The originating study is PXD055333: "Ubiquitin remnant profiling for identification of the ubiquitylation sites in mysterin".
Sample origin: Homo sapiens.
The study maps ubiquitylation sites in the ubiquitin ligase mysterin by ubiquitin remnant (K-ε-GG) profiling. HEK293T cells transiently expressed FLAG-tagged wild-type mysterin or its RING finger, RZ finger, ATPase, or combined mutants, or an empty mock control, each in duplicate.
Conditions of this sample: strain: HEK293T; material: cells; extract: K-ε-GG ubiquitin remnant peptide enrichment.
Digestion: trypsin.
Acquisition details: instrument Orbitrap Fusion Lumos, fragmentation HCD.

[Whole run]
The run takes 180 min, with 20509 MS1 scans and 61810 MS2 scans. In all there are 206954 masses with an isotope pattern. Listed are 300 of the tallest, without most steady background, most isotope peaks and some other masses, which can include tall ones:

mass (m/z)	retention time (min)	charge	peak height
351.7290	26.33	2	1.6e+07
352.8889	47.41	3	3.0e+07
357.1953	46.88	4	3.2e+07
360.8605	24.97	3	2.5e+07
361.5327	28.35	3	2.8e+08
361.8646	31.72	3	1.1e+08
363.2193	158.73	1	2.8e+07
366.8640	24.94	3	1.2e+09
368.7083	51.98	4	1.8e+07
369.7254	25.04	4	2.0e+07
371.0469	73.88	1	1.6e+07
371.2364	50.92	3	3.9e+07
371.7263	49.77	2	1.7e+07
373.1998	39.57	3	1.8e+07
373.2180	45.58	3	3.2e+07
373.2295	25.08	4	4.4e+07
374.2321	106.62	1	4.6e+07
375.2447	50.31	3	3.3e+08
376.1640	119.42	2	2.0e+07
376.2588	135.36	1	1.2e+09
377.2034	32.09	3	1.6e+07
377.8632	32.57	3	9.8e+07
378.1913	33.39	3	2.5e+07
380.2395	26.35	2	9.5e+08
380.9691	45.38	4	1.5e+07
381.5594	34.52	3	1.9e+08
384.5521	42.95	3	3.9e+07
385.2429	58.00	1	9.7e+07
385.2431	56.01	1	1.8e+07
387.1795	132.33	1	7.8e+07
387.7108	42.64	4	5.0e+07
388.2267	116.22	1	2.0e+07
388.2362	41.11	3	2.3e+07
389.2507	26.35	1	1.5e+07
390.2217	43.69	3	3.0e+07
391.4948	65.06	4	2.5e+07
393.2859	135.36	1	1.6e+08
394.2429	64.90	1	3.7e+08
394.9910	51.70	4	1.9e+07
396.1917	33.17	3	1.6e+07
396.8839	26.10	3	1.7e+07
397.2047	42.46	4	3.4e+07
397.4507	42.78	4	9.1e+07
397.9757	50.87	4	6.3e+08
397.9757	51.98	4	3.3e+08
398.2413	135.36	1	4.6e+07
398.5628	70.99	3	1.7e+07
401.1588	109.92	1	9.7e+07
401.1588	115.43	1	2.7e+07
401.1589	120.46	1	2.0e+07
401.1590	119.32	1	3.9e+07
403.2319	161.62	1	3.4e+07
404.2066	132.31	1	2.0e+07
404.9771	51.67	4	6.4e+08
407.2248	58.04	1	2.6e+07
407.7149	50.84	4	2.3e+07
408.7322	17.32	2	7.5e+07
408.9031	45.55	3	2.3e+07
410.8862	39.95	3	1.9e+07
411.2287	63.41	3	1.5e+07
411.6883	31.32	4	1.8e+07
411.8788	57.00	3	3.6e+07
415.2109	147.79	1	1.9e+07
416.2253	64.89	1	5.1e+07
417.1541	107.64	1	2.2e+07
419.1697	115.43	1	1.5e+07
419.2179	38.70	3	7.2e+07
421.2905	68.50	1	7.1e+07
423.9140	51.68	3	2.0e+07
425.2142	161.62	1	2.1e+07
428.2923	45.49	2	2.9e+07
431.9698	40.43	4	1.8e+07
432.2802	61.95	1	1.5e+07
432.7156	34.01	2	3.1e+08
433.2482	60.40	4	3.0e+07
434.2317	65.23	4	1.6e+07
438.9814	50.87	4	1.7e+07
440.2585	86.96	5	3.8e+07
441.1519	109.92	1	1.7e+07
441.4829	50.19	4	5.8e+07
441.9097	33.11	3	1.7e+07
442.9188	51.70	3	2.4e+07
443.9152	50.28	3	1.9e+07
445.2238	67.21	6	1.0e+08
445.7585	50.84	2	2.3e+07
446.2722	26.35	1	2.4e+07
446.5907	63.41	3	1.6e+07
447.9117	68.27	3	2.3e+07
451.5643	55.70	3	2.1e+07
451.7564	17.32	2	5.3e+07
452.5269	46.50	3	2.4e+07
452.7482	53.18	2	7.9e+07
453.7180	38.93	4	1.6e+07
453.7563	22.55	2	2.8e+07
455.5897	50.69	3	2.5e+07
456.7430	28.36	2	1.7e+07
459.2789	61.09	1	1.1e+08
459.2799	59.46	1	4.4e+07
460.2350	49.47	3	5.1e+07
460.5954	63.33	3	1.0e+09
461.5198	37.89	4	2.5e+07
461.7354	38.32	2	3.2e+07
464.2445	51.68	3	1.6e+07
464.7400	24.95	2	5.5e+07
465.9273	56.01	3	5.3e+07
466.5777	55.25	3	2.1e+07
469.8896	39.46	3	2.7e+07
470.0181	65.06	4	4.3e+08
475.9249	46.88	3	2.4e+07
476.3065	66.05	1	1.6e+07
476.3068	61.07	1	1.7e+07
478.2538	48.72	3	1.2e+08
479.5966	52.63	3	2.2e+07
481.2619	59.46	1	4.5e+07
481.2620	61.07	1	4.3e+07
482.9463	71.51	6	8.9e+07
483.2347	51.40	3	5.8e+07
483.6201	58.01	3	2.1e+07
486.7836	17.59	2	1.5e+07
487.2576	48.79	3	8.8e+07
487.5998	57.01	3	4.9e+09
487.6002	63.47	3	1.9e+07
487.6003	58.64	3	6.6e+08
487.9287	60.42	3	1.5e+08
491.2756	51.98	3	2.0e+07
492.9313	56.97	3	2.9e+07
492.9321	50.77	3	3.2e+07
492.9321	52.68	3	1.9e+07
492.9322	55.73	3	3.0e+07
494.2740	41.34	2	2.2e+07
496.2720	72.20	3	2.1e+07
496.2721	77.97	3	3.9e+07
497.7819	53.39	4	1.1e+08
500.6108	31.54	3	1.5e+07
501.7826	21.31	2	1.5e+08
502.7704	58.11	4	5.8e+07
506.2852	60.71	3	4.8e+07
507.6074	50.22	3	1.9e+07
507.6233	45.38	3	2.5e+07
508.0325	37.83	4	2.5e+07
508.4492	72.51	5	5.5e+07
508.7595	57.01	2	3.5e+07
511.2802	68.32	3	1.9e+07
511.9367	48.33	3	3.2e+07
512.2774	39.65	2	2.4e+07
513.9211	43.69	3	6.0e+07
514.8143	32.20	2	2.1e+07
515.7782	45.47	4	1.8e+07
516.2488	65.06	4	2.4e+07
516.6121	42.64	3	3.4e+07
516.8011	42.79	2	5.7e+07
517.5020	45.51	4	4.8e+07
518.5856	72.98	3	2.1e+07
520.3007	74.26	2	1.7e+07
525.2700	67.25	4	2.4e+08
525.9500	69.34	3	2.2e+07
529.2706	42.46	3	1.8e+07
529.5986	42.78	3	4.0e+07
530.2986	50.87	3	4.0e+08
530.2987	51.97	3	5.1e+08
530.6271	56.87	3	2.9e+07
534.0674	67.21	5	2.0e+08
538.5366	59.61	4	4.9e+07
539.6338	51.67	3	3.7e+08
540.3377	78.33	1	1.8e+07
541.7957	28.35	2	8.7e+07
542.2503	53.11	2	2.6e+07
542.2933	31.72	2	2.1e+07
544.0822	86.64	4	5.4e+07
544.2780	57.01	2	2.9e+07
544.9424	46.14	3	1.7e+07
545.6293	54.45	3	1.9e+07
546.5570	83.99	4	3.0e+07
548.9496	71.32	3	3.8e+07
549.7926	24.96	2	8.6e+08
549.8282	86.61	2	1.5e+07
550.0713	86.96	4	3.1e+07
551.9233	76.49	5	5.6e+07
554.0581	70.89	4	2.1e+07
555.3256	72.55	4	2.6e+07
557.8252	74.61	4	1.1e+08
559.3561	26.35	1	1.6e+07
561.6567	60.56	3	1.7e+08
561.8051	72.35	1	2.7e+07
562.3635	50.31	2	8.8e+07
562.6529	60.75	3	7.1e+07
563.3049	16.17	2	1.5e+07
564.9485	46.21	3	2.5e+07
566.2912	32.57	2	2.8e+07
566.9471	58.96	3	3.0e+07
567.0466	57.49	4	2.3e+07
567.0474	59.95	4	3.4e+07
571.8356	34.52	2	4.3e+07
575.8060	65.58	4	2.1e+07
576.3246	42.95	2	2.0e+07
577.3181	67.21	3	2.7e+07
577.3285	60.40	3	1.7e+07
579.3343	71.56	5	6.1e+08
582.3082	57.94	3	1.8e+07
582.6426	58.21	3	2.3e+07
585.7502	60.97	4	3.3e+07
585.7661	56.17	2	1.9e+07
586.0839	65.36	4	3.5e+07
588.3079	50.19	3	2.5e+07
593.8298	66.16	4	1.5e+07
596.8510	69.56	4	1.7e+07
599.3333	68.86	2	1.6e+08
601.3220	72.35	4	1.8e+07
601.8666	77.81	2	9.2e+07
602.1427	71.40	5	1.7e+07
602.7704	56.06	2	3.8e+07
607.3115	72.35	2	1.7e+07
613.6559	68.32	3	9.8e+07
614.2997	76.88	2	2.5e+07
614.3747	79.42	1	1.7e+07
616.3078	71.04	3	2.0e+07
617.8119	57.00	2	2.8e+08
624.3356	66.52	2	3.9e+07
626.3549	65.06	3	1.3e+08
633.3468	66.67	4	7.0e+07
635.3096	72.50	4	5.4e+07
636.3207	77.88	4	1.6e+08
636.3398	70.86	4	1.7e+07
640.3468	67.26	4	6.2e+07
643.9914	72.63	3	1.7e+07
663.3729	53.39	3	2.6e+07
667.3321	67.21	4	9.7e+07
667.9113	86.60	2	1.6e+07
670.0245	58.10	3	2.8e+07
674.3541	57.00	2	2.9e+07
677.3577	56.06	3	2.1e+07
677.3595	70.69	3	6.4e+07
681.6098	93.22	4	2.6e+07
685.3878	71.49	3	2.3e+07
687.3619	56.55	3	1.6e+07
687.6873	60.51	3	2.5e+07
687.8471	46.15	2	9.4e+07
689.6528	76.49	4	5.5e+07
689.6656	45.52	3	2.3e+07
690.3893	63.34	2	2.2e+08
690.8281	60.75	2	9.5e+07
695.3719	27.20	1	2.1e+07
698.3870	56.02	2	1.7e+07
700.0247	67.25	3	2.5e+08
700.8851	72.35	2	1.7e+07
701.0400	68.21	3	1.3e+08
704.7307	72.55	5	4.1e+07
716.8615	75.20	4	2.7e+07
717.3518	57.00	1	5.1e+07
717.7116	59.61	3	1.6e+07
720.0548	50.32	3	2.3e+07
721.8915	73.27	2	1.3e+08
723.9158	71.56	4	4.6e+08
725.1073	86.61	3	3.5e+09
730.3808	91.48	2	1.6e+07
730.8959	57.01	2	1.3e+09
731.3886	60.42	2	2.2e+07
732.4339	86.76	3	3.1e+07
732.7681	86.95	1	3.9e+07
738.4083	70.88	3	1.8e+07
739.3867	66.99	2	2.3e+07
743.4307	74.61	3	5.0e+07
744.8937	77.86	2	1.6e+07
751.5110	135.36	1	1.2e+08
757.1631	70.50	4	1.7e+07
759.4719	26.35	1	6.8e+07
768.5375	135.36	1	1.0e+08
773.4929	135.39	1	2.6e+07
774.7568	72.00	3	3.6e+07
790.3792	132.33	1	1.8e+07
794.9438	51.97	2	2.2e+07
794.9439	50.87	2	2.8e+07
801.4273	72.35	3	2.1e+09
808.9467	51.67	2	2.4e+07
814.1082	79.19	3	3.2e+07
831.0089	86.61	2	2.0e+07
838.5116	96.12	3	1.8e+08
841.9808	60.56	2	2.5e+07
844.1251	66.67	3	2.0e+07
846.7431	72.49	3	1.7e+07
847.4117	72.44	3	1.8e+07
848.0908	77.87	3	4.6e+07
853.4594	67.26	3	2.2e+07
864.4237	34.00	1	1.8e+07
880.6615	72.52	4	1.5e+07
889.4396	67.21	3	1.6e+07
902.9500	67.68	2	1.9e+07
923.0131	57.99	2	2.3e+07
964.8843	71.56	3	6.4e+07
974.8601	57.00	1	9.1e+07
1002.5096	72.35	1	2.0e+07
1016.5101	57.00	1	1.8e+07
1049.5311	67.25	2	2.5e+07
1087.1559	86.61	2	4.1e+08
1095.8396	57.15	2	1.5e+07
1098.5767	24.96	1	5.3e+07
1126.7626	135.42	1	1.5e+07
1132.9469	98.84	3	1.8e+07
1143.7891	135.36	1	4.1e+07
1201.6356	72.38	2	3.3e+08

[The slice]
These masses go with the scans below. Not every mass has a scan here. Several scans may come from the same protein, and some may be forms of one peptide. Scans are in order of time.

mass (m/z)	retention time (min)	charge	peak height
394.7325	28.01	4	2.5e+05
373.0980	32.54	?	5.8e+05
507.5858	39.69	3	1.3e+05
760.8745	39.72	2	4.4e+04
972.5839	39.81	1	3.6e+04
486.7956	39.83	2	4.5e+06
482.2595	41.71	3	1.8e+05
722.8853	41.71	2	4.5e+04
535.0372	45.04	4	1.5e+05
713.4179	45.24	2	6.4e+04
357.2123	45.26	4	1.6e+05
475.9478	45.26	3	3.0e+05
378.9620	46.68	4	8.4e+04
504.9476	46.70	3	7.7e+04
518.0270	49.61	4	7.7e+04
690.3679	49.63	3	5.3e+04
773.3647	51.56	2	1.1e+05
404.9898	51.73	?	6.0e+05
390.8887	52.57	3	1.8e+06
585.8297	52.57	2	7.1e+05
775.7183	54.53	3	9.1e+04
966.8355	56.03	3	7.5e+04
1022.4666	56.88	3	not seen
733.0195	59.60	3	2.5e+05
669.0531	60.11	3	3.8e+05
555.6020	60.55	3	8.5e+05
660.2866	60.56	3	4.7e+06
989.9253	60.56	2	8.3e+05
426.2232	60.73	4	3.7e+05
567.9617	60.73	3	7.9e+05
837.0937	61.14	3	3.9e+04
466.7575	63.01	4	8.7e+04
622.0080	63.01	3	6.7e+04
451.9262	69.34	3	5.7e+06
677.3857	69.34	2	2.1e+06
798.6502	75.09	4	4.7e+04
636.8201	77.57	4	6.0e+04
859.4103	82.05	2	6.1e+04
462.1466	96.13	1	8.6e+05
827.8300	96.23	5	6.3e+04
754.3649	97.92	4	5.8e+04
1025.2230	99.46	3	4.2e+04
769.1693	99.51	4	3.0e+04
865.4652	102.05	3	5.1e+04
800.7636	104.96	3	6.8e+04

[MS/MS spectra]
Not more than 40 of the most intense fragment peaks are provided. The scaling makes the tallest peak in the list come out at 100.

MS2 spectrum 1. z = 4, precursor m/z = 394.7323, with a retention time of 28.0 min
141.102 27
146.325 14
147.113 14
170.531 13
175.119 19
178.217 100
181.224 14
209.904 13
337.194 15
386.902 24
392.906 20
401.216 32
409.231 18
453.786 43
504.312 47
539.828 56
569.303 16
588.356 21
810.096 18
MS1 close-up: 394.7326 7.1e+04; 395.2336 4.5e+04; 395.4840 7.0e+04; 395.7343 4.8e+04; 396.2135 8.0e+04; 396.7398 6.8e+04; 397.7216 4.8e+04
Annotated peaks: no assignments
Proposed peptide: no peptide assigned

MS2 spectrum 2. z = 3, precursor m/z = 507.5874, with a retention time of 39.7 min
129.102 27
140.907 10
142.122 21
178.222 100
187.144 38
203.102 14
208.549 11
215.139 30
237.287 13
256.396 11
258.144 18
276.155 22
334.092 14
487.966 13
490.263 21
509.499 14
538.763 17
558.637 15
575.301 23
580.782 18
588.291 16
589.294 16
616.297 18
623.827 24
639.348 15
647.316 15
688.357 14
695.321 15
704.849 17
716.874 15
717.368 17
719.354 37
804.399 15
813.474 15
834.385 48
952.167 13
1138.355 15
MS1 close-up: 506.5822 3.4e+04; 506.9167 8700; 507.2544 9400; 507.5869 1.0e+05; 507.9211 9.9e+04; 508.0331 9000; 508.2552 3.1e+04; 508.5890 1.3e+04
Annotated peaks:
276.155	y2
203.102	y3++
575.301	y5
719.354	y7
834.385	y8
538.763	y9++
589.294	y10++
215.139	b2
129.102	y1-H2O
258.144	y2-H2O
580.782	y10-NH3++
695.321	y12-H2O++
187.144	a2
Proposed peptide: LTETK(+114.04)DGSGLEEK
Estimated confidence: very high
From: Nuclear autoantigenic sperm protein (NASP, P49321)

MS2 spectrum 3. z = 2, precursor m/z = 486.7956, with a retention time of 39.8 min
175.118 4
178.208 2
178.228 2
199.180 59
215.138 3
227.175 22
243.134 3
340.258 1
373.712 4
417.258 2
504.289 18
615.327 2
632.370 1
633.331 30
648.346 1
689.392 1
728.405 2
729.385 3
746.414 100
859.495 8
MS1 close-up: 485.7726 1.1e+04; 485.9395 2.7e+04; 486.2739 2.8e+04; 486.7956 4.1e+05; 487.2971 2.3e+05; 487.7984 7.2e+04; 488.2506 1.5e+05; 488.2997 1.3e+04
Annotated peaks:
175.118	y1
417.258	y2
504.289	y3
633.331	y4
746.414	y5
373.712	y5++
859.495	y6
227.175	b2
340.258	b3
728.405	y5-H2O
729.385	y5-NH3
199.180	a2
215.138	LE-CO internal
243.134	LE internal
Proposed peptide: LILESK(+114.04)R
Estimated confidence: very high
From: Insulin receptor substrate 4 (IRS4, O14654)

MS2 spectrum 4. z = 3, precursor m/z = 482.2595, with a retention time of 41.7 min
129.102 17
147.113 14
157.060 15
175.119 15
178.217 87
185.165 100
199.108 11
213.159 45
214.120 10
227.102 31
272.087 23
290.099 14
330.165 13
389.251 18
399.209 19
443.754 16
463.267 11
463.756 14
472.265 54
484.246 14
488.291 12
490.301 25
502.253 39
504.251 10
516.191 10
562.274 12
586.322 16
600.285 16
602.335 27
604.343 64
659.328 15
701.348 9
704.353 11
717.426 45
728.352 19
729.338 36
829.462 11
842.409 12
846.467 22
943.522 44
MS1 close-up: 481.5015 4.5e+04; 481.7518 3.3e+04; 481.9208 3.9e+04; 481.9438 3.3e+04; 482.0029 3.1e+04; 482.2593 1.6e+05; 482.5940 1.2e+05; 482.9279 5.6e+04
Annotated peaks:
147.113	y1
389.251	y2
490.301	y3
604.343	y4
717.426	y5
846.467	y6
943.522	y7
472.265	y7++
213.159	b2
502.253	b5
728.352	b7
129.102	y1-H2O
463.756	y7-NH3++
484.246	b5-H2O
185.165	a2
199.108	PE-CO internal
227.102	PE internal
272.087	SSD-H2O internal
290.099	SSD internal
Proposed peptide: LVSSDPEINTK(+114.04)K
Estimated confidence: very high
From: Nuclear migration protein nudC (NUDC, Q9Y266)

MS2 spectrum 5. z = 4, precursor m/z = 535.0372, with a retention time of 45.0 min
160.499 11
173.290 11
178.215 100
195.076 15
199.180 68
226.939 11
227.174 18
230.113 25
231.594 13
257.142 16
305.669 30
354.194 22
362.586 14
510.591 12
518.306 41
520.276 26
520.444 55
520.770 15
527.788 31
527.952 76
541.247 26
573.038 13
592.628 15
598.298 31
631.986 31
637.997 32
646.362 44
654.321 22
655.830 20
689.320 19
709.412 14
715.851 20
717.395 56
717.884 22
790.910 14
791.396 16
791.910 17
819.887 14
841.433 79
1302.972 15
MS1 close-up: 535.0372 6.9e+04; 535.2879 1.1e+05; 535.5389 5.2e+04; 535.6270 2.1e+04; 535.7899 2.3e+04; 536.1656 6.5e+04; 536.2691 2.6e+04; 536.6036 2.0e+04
Annotated peaks:
518.306	y3
646.362	y4
717.395	y5
790.910	y12++
841.433	y13++
227.174	b2
654.321	b11++
527.788	y8-H2O++
199.180	a2
Proposed peptide: LITQTFSHHNQLAQK(+114.04)TR
Estimated confidence: high
From: Nuclear migration protein nudC (NUDC, Q9Y266)

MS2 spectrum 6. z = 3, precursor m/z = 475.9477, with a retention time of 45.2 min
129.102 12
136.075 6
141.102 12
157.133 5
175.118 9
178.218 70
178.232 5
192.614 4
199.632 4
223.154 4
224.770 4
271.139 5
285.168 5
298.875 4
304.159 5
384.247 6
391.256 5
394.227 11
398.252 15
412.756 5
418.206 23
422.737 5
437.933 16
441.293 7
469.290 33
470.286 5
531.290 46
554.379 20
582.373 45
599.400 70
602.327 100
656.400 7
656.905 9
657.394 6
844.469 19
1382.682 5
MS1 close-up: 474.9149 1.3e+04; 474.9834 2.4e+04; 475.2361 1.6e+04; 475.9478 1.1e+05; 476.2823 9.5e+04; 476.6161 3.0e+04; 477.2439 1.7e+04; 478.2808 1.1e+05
Annotated peaks:
175.118	y1
304.159	y2
418.206	y3
531.290	y4
602.327	y5
844.469	y6
422.737	y6++
285.168	b2
398.252	b3
199.632	b3++
469.290	b4
582.373	b5
412.756	b6++
441.293	a4
554.379	a5
Proposed peptide: RQLALK(+114.04)ALNER
Estimated confidence: very high
From: Transmembrane protein 115 (TMEM115, Q12893)

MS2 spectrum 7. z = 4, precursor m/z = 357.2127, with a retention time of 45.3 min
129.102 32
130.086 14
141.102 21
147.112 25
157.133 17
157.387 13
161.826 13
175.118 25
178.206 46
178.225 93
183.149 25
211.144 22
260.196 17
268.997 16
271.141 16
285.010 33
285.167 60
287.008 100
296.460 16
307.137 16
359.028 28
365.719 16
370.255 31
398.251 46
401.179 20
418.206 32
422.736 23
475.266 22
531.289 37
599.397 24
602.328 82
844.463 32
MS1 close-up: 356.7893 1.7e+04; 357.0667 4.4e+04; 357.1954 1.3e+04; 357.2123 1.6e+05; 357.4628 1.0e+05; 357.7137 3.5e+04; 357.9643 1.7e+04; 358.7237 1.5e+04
The same neutral mass as scan 6, in a different charge state and at about the same time. Recurring here: scan 6's b2, b3, y1, y3, y4, y5, y6 and y6++.
Annotated peaks:
175.118	y1
418.206	y3
531.289	y4
602.328	y5
844.463	y6
422.736	y6++
285.167	b2
398.251	b3
401.179	y3-NH3
370.255	a3
Proposed peptide: RQLALK(+114.04)ALNER
Estimated confidence: very high
From: Transmembrane protein 115 (TMEM115, Q12893)

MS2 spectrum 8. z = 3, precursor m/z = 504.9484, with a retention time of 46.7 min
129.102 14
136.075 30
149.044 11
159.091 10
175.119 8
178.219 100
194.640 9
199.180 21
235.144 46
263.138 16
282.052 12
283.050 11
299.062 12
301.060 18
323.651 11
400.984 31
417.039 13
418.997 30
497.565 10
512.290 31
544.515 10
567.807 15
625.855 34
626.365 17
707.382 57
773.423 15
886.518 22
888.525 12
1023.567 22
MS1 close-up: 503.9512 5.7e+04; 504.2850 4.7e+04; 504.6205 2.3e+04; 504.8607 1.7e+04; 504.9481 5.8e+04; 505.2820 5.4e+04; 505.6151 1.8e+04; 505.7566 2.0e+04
Annotated peaks:
175.119	y1
773.423	y5
886.518	y6
1023.567	y7
512.290	y7++
625.855	y9++
707.382	y10++
263.138	b2
567.807	y8-NH3++
235.144	a2
136.075	Y immonium
Proposed peptide: VYVQHLLK(+114.04)QDR
Estimated confidence: very high
From: NADPH--cytochrome P450 reductase (POR, P16435)

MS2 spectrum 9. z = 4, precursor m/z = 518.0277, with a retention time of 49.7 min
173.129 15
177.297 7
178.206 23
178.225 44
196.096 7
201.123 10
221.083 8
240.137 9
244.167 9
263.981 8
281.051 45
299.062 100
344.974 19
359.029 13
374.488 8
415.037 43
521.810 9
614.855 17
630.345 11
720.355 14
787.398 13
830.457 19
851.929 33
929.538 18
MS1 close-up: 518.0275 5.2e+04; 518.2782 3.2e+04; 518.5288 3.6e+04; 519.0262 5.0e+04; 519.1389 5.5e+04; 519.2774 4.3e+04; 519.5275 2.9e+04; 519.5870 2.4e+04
Annotated peaks:
244.167	y2
630.345	y5
830.457	y7
929.538	y8
521.810	y9++
Proposed peptide: GGQEK(+114.04)QGEVIVSIEEKPK
Estimated confidence: high
From: Nuclear autoantigenic sperm protein (NASP, P49321)

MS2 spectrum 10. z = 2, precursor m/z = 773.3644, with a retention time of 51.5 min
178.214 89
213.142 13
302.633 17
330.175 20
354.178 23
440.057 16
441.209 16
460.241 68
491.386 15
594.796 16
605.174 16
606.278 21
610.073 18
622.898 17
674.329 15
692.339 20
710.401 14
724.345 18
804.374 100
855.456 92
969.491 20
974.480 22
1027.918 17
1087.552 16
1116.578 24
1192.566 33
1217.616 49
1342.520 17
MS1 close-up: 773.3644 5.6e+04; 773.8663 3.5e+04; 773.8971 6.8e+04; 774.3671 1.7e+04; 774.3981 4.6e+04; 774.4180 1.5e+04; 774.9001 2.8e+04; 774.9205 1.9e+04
Annotated peaks:
606.278	y5
804.374	y7
974.480	y9
354.178	b2
441.209	b3
724.345	b6-H2O
Proposed peptide: (-17.03)-QK(+114.04)SMGLPTSDEQK
Estimated confidence: high
From: Nuclear migration protein nudC (NUDC, Q9Y266)

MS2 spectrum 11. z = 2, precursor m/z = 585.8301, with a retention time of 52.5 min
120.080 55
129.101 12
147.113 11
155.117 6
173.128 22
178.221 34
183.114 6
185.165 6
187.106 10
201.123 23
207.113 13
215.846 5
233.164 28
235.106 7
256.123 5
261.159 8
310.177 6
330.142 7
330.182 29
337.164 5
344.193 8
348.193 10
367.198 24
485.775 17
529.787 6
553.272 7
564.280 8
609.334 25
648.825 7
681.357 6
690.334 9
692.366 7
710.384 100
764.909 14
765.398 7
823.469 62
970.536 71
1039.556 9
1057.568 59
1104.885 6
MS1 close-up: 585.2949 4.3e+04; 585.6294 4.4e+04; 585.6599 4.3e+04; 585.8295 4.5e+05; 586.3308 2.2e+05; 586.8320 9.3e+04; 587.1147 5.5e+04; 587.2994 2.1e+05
Annotated peaks:
147.113	y1
310.177	y2
367.198	y3
609.334	y4
710.384	y5
823.469	y6
970.536	y7
485.775	y7++
1057.568	y8
201.123	b2
348.193	b3
129.101	y1-H2O
692.366	y5-H2O
1039.556	y8-H2O
183.114	b2-H2O
330.182	b3-H2O
173.128	a2
207.113	SF-CO internal
233.164	FI-CO internal
235.106	SF internal
261.159	FI internal
344.193	TK(+114.04) internal
564.280	TK(+114.04)GY internal
120.080	F immonium
Proposed peptide: LSFITK(+114.04)GYK
Estimated confidence: very high
From: Insulin receptor substrate 4 (IRS4, O14654)

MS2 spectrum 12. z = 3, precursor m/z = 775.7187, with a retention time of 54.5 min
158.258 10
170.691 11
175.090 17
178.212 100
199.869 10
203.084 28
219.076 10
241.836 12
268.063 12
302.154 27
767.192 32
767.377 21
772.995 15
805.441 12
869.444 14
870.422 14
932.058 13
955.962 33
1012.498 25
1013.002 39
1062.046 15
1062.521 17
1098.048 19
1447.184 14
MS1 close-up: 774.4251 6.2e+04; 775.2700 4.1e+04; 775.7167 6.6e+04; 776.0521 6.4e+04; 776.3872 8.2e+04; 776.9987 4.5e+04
Annotated peaks:
869.444	y8
955.962	y16++
1012.498	y17++
1062.046	y18++
203.084	b2
302.154	b3
175.090	a2
1013.002	y17++ isotope
Proposed peptide: MAVLNEQVK(+114.04)EAEGSSAEYKK
Estimated confidence: low
From: Nuclear autoantigenic sperm protein (NASP, P49321), if the peptide is right

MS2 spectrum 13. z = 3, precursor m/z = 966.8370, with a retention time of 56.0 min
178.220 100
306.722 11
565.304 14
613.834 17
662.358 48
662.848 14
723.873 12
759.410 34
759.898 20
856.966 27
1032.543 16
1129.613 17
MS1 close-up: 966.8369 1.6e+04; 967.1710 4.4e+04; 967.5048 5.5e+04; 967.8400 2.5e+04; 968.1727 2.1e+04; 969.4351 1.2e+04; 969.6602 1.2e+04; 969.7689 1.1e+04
Annotated peaks:
1032.543	y12
1129.613	y13
565.304	y13++
613.834	y14++
662.358	y15++
759.410	y17++
Proposed peptide: LTQSK(+114.04)QQQMPPPPPPPPPPPPAGGTGGK
Estimated confidence: low
From: Insulin receptor substrate 4 (IRS4, O14654), if the peptide is right

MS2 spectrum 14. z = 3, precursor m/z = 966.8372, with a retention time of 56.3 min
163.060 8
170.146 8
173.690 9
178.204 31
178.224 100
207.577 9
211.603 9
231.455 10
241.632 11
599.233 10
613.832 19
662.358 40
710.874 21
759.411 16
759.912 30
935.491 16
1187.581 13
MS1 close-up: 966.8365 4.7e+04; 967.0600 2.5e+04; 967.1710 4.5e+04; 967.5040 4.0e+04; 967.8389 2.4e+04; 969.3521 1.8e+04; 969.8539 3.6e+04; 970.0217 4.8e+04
Annotated peaks:
935.491	y11
613.832	y14++
662.358	y15++
710.874	y16++
759.411	y17++
1187.581	b9
Proposed peptide: LTQSK(+114.04)QQQMPPPPPPPPPPPPAGGTGGK
Estimated confidence: low
From: Insulin receptor substrate 4 (IRS4, O14654), if the peptide is right

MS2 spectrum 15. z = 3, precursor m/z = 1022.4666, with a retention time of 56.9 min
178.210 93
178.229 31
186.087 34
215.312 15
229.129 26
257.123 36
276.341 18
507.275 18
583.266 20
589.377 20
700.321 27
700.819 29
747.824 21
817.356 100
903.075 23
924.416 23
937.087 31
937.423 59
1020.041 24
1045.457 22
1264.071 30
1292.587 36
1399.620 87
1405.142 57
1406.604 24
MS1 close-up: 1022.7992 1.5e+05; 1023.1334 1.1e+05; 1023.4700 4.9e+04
Annotated peaks:
817.356	y7
1045.457	y9
1399.620	y12
700.321	y12++
1405.142	y25++
186.087	b3
257.123	b4
1406.604	b16-H2O
229.129	a4
700.819	y12++ isotope
Proposed peptide: GGAAPEGPNEAEVTSGK(+114.04)PEQEVPDAEEEK
Estimated confidence: low
From: Nuclear autoantigenic sperm protein (NASP, P49321), if the peptide is right

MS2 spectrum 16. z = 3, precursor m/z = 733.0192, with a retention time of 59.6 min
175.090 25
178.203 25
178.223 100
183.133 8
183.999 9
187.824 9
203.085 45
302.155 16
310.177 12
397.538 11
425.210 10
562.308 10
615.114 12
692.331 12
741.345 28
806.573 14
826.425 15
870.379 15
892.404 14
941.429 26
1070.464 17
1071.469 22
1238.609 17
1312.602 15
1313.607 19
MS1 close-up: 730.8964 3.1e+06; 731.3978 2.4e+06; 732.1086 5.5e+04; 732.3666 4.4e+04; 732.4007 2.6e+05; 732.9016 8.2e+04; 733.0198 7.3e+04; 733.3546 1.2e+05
Annotated peaks:
310.177	y2
741.345	y7
870.379	y8
941.429	y9
1070.464	y10
1312.602	y11
203.085	b2
302.155	b3
1238.609	b10-H2O
175.090	a2
1071.469	y10 isotope
1313.607	y11 isotope
Proposed peptide: MAVLNEQVK(+114.04)EAEGSSAEYK
Estimated confidence: high
From: Nuclear autoantigenic sperm protein (NASP, P49321)

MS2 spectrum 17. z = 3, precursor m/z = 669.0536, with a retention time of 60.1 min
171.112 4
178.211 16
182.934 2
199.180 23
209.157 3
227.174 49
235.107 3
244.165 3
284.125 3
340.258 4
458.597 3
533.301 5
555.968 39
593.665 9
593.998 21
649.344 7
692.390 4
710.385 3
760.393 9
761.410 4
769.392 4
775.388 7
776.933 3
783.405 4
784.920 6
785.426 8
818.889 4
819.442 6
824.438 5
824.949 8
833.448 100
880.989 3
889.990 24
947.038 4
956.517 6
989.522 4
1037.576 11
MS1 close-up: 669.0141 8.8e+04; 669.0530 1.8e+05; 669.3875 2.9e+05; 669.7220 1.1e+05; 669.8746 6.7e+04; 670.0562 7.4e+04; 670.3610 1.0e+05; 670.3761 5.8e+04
Annotated peaks: no assignments
Proposed peptide: no confident match

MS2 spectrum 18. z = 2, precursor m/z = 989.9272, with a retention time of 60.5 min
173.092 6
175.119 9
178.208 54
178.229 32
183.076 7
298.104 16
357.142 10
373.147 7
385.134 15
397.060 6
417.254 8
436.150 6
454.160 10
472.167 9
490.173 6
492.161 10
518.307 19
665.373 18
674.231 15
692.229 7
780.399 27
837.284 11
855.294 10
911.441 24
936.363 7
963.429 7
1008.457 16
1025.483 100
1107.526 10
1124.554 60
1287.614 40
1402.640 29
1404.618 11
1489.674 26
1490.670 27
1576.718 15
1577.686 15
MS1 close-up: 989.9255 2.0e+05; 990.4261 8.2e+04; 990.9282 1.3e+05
Annotated peaks:
175.119	y1
417.254	y2
518.307	y3
665.373	y4
780.399	y5
911.441	y6
1025.483	y7
1124.554	y8
1287.614	y9
1402.640	y10
1489.674	y11
1576.718	y12
490.173	b5
692.229	b7
855.294	b8
1008.457	y7-NH3
1107.526	y8-NH3
183.076	b2-H2O
298.104	b3-H2O
385.134	b4-H2O
472.167	b5-H2O
674.231	b7-H2O
837.284	b8-H2O
936.363	b9-H2O
173.092	a2
1490.670	y11 isotope
Proposed peptide: EADSSSDYVNMDFTK(+114.04)R
Estimated confidence: very high
From: Insulin receptor substrate 4 (IRS4, O14654)

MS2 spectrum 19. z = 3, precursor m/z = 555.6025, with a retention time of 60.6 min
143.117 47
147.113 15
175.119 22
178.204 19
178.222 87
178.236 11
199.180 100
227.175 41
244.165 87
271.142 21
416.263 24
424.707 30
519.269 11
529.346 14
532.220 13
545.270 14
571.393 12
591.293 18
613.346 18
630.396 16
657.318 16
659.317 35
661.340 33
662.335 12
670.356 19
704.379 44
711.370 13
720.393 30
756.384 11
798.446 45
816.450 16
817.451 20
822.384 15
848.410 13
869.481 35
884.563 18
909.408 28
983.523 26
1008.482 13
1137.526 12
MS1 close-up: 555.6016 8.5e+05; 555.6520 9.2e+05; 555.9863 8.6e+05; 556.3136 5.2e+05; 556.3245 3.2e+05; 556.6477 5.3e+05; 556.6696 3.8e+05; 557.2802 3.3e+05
Annotated peaks:
147.113	y1
244.165	y2
545.270	y4
659.317	y5
822.384	y6
909.408	y7
1008.482	y8
1137.526	y9
657.318	b5
756.384	b6
143.117	a2
Proposed peptide: GLDK(+114.04)EVSYNWDPK
Estimated confidence: very high
From: Insulin receptor substrate 4 (IRS4, O14654)

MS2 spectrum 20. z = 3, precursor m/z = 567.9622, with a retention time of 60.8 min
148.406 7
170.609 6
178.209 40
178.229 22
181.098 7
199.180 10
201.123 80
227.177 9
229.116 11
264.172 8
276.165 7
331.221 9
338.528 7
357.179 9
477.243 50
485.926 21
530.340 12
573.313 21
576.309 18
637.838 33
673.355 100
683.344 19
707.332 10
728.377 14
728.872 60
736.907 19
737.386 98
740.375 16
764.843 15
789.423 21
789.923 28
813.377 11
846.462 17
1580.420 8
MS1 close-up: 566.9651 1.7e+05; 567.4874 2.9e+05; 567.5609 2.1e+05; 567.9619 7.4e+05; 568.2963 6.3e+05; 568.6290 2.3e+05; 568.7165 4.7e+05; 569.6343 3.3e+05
Annotated peaks:
331.221	y2
573.313	y8++
637.838	y9++
673.355	y10++
737.386	y11++
229.116	b2
357.179	b3
728.377	y11-H2O++
728.872	y11-NH3++
201.123	a2
Proposed peptide: DLQAEALC(+57.02)K(+114.04)LDRR
Estimated confidence: high
From: BAG family molecular chaperone regulator 1 (BAG1, Q99933)

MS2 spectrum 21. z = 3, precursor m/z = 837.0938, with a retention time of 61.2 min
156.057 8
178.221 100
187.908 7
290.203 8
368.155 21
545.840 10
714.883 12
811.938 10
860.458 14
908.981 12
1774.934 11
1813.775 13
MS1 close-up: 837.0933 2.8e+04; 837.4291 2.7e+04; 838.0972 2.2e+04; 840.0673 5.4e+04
Annotated peaks:
714.883	y15++
811.938	y17++
860.458	y18++
908.981	y19++
368.155	b3
Proposed peptide: (-17.03)-QQQMPPPPPPPPPPPPAGGTGGK(+114.04)GK
Estimated confidence: low
Other possibilities: (-17.03)-QQQMPPPPPPPPPPPPAGGTGGKGK(+114.04) (very low)
Positional isomers that this scan does not fully resolve.
From: Insulin receptor substrate 4 (IRS4, O14654), if the peptide is right

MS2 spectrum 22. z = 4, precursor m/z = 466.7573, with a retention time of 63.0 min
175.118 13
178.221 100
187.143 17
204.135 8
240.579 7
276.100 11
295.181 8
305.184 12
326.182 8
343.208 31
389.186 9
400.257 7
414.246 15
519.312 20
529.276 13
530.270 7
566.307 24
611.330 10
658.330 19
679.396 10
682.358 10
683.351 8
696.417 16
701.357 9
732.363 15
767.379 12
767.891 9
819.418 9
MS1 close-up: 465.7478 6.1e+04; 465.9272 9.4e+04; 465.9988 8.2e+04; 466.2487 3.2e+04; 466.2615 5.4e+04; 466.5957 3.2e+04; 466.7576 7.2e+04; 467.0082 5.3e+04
Annotated peaks:
175.118	y1
343.208	y3
414.246	y4
529.276	y5
701.357	y7
566.307	b4
679.396	b5
326.182	y3-NH3
683.351	y7-H2O
Proposed peptide: RYFVLK(+114.04)LETADAPAR
Estimated confidence: very high
From: Insulin receptor substrate 4 (IRS4, O14654)

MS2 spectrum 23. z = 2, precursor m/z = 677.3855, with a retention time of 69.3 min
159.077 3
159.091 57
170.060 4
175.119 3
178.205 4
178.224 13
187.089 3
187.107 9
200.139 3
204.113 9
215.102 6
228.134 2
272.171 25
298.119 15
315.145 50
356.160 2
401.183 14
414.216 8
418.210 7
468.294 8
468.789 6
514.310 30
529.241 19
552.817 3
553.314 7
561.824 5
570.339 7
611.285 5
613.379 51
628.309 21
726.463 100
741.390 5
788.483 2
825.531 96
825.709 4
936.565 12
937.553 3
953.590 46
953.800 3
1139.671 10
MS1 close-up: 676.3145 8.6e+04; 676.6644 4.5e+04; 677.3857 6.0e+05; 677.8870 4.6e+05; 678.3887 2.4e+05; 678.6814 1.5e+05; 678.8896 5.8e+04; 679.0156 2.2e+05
Annotated peaks:
175.119	y1
272.171	y2
514.310	y3
613.379	y4
726.463	y5
825.531	y6
953.590	y7
1139.671	y8
570.339	y8++
215.102	b2
401.183	b3
529.241	b4
628.309	b5
741.390	b6
936.565	y7-NH3
468.789	y7-NH3++
561.824	y8-NH3++
611.285	b5-NH3
187.107	a2
200.139	QV-CO internal
228.134	QV internal
315.145	WQ internal
414.216	VWQ internal
159.091	W immonium
Proposed peptide: DVWQVIVK(+114.04)PR
Estimated confidence: very high
From: Insulin receptor substrate 4 (IRS4, O14654)

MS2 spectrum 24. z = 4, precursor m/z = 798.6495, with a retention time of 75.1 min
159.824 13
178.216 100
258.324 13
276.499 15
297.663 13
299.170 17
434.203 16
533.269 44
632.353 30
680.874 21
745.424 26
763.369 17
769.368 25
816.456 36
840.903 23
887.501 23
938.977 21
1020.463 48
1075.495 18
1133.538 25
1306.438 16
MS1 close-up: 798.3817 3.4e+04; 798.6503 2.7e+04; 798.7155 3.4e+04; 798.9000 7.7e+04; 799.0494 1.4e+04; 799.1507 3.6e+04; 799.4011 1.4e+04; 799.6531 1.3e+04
Annotated peaks:
434.203	y4
533.269	y5
745.424	y7
816.456	y8
887.501	y9
680.874	b11++
840.903	b13++
938.977	b15++
Proposed peptide: VTK(+114.04)TVRPFSMVC(+57.02)C(+57.02)PVNENAAALVVSDGR
Estimated confidence: high
From: WD repeat-containing protein 11 (WDR11, Q9BZH6)

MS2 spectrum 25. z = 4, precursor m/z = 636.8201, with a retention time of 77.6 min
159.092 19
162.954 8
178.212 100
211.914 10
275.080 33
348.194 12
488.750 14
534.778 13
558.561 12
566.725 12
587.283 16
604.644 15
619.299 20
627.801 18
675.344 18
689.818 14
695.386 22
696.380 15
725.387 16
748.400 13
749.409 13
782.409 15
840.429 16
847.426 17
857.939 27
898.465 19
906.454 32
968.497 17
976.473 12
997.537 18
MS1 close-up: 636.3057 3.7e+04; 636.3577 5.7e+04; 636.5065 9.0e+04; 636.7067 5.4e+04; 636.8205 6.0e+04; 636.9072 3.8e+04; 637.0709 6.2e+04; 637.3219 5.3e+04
Annotated peaks:
695.386	y6
348.194	y6++
782.409	y7
968.497	y8
748.400	y13++
159.092	W immonium
Proposed peptide: EMSK(+114.04)NFPTITALEWSPSHNLK
Estimated confidence: low
From: WD repeat-containing protein 11 (WDR11, Q9BZH6), if the peptide is right

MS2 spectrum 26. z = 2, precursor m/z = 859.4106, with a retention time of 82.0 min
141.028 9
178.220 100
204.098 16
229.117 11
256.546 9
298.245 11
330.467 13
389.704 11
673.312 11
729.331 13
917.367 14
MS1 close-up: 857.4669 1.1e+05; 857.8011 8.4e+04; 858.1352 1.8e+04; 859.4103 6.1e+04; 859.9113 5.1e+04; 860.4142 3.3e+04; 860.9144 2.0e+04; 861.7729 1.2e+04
Annotated peaks:
204.098	y2
229.117	b2
673.312	b6
917.367	b8
Proposed peptide: LDTDDLDEIEK(+114.04)IAN
Estimated confidence: high
From: ATP-dependent RNA helicase DDX19A (DDX19A, Q9NUU7) (or a close relative)

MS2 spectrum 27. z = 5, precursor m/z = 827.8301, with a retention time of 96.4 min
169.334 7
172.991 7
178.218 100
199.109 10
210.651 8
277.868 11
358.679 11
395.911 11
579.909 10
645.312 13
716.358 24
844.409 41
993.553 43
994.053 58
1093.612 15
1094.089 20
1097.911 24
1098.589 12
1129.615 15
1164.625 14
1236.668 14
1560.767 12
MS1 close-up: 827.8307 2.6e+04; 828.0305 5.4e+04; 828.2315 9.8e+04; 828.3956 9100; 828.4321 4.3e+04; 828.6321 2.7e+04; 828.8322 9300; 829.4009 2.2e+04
Annotated peaks:
993.553	y15++
1164.625	y19++
1097.911	y30+++
645.312	b6
716.358	b7
358.679	b7++
844.409	b8
994.053	y15++ isotope
Proposed peptide: RC(+57.02)GTLGAQPDGEPAALAAAAAAEPPFYK(+114.04)DVWQVIVKPR
Estimated confidence: low
Other possibilities: RC(+57.02)GTLGAQPDGEPAALAAAAAAEPPFYKDVWQVIVK(+114.04)PR (very low)
Positional isomers that this scan does not fully resolve.
From: Insulin receptor substrate 4 (IRS4, O14654), if the peptide is right

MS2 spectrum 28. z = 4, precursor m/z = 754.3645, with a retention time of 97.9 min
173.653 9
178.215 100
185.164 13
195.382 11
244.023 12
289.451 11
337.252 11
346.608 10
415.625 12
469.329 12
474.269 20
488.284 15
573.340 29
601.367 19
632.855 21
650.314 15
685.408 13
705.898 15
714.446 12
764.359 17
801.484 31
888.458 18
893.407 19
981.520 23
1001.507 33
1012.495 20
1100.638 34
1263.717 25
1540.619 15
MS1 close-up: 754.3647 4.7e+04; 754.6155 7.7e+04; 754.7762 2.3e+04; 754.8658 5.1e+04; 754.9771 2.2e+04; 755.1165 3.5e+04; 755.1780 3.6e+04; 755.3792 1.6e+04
Annotated peaks:
488.284	y4
601.367	y5
714.446	y6
801.484	y7
1100.638	y9
1263.717	y10
705.898	y11++
981.520	y16++
650.314	b6
764.359	b7
893.407	b8
Proposed peptide: KYGETANEC(+57.02)GEAFFFYGK(+114.04)SLLELAR
Estimated confidence: high
From: Nuclear autoantigenic sperm protein (NASP, P49321)

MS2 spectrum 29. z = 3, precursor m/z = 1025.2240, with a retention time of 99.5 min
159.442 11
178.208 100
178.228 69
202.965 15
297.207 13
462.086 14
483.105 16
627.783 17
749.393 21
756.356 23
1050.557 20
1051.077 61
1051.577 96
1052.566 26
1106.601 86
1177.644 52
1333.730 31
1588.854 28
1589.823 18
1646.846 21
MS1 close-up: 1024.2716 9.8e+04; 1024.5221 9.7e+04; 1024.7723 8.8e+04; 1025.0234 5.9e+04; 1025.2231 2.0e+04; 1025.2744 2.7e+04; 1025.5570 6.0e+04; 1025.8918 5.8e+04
Annotated peaks:
749.393	y6
1106.601	y9
1177.644	y10
1333.730	y12
1588.854	y15
1052.566	y20++
Proposed peptide: LPFK(+114.04)ATTPVIM(+15.99)VGPGTGVAPFIGFIQER
Estimated confidence: low
From: NADPH--cytochrome P450 reductase (POR, P16435), if the peptide is right

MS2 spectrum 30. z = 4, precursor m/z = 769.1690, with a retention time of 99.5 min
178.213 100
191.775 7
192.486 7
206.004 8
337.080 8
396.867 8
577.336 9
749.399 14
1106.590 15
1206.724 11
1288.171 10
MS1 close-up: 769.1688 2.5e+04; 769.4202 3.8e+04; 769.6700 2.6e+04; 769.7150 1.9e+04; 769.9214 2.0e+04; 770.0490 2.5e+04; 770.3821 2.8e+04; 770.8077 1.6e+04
Annotated peaks:
749.399	y6
1106.590	y9
Proposed peptide: LPFK(+114.04)ATTPVIM(+15.99)VGPGTGVAPFIGFIQER
Estimated confidence: low
From: NADPH--cytochrome P450 reductase (POR, P16435), if the peptide is right

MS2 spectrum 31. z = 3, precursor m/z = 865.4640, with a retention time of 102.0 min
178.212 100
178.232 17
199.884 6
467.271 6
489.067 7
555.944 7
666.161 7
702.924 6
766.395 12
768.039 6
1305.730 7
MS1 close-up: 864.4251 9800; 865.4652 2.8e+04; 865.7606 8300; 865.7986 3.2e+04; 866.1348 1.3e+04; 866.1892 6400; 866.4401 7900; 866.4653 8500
Annotated peaks:
1305.730	y11
766.395	b7
Proposed peptide: HLVMGDIPAAVNAFQEAASLLGK(+114.04)K
Estimated confidence: low
Other possibilities: HLVMGDIPAAVNAFQEAASLLGKK(+114.04) (very low)
Positional isomers that this scan does not fully resolve.
From: Nuclear autoantigenic sperm protein (NASP, P49321), if the peptide is right

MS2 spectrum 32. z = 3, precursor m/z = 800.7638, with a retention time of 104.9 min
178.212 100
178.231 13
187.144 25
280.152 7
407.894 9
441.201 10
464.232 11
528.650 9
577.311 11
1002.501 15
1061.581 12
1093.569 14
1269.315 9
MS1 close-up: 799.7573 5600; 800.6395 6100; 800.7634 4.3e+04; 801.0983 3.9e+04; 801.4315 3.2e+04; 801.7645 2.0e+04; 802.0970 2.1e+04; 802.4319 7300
Annotated peaks:
464.232	y4
577.311	y5
1061.581	y9
1093.569	y18++
187.144	a2
441.201	PDEV internal
Proposed peptide: TLPDEVLTK(+114.04)EVEELILTESK
Estimated confidence: low
From: Apoptosis inhibitor 5 (API5, Q9BZZ5), if the peptide is right

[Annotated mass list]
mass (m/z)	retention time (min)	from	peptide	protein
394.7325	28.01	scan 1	unknown	-
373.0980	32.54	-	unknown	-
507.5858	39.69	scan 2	LTETK(+114.04)DGSGLEEK	NASP
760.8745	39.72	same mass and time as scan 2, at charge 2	LTETK(+114.04)DGSGLEEK	NASP
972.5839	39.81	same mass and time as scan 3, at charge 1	LILESK(+114.04)R	IRS4
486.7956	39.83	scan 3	LILESK(+114.04)R	IRS4
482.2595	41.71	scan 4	LVSSDPEINTK(+114.04)K	NUDC
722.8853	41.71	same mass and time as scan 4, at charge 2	LVSSDPEINTK(+114.04)K	NUDC
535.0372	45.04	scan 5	LITQTFSHHNQLAQK(+114.04)TR	NUDC
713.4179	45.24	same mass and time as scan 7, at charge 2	RQLALK(+114.04)ALNER	TMEM115
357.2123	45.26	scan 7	RQLALK(+114.04)ALNER	TMEM115
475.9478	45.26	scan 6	RQLALK(+114.04)ALNER	TMEM115
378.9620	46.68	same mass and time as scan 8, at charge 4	VYVQHLLK(+114.04)QDR	POR
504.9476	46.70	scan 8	VYVQHLLK(+114.04)QDR	POR
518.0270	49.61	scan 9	GGQEK(+114.04)QGEVIVSIEEKPK	NASP
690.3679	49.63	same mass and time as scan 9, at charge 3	GGQEK(+114.04)QGEVIVSIEEKPK	NASP
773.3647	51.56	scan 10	(-17.03)-QK(+114.04)SMGLPTSDEQK	NUDC
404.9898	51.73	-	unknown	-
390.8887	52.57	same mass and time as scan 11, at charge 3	LSFITK(+114.04)GYK	IRS4
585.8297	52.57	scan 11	LSFITK(+114.04)GYK	IRS4
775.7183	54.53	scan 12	MAVLNEQVK(+114.04)EAEGSSAEYKK (uncertain)	NASP, if the peptide is right
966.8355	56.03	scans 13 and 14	LTQSK(+114.04)QQQMPPPPPPPPPPPPAGGTGGK (uncertain)	IRS4, if the peptide is right
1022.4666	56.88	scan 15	GGAAPEGPNEAEVTSGK(+114.04)PEQEVPDAEEEK (uncertain)	NASP, if the peptide is right
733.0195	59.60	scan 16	MAVLNEQVK(+114.04)EAEGSSAEYK	NASP
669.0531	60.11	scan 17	unknown	-
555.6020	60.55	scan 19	GLDK(+114.04)EVSYNWDPK	IRS4
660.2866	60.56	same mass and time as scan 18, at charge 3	EADSSSDYVNMDFTK(+114.04)R	IRS4
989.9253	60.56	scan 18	EADSSSDYVNMDFTK(+114.04)R	IRS4
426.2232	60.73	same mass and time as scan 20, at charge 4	DLQAEALC(+57.02)K(+114.04)LDRR	BAG1
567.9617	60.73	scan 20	DLQAEALC(+57.02)K(+114.04)LDRR	BAG1
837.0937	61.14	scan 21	(-17.03)-QQQMPPPPPPPPPPPPAGGTGGK(+114.04)GK (uncertain)	IRS4, if the peptide is right
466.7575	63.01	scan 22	RYFVLK(+114.04)LETADAPAR	IRS4
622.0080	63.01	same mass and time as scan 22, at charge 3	RYFVLK(+114.04)LETADAPAR	IRS4
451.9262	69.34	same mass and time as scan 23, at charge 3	DVWQVIVK(+114.04)PR	IRS4
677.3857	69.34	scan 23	DVWQVIVK(+114.04)PR	IRS4
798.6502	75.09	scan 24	VTK(+114.04)TVRPFSMVC(+57.02)C(+57.02)PVNENAAALVVSDGR	WDR11
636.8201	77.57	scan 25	EMSK(+114.04)NFPTITALEWSPSHNLK (uncertain)	WDR11, if the peptide is right
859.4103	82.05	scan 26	LDTDDLDEIEK(+114.04)IAN	DDX19A (or a close relative)
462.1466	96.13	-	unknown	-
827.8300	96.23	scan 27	RC(+57.02)GTLGAQPDGEPAALAAAAAAEPPFYK(+114.04)DVWQVIVKPR (uncertain)	IRS4, if the peptide is right
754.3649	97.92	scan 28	KYGETANEC(+57.02)GEAFFFYGK(+114.04)SLLELAR	NASP
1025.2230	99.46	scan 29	LPFK(+114.04)ATTPVIM(+15.99)VGPGTGVAPFIGFIQER (uncertain)	POR, if the peptide is right
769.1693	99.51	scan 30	LPFK(+114.04)ATTPVIM(+15.99)VGPGTGVAPFIGFIQER (uncertain)	POR, if the peptide is right
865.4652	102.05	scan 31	HLVMGDIPAAVNAFQEAASLLGK(+114.04)K (only a guess)	NASP, if the peptide is right
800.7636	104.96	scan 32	TLPDEVLTK(+114.04)EVEELILTESK (uncertain)	API5, if the peptide is right

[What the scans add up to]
- Scans 2, 9, 16 and 28: 4 peptides of Nuclear autoantigenic sperm protein (NASP, P49321). These scans cover residues 76-100, 258-275, 401-413 and 618-636 of its 788 residues. Scans 12, 15 and 31 may belong here too.
- Scans 3, 11, 18, 19, 22 and 23: 6 peptides of Insulin receptor substrate 4 (IRS4, O14654). These scans cover residues 94-108, 197-203, 233-242, 840-852, 892-900 and 914-929 of its 1257 residues. Scans 13, 14, 21 and 27 may belong here too.
- Scans 4, 5 and 10: 3 peptides of Nuclear migration protein nudC (NUDC, Q9Y266). These scans cover residues 54-70, 257-268 and 296-308 of its 331 residues.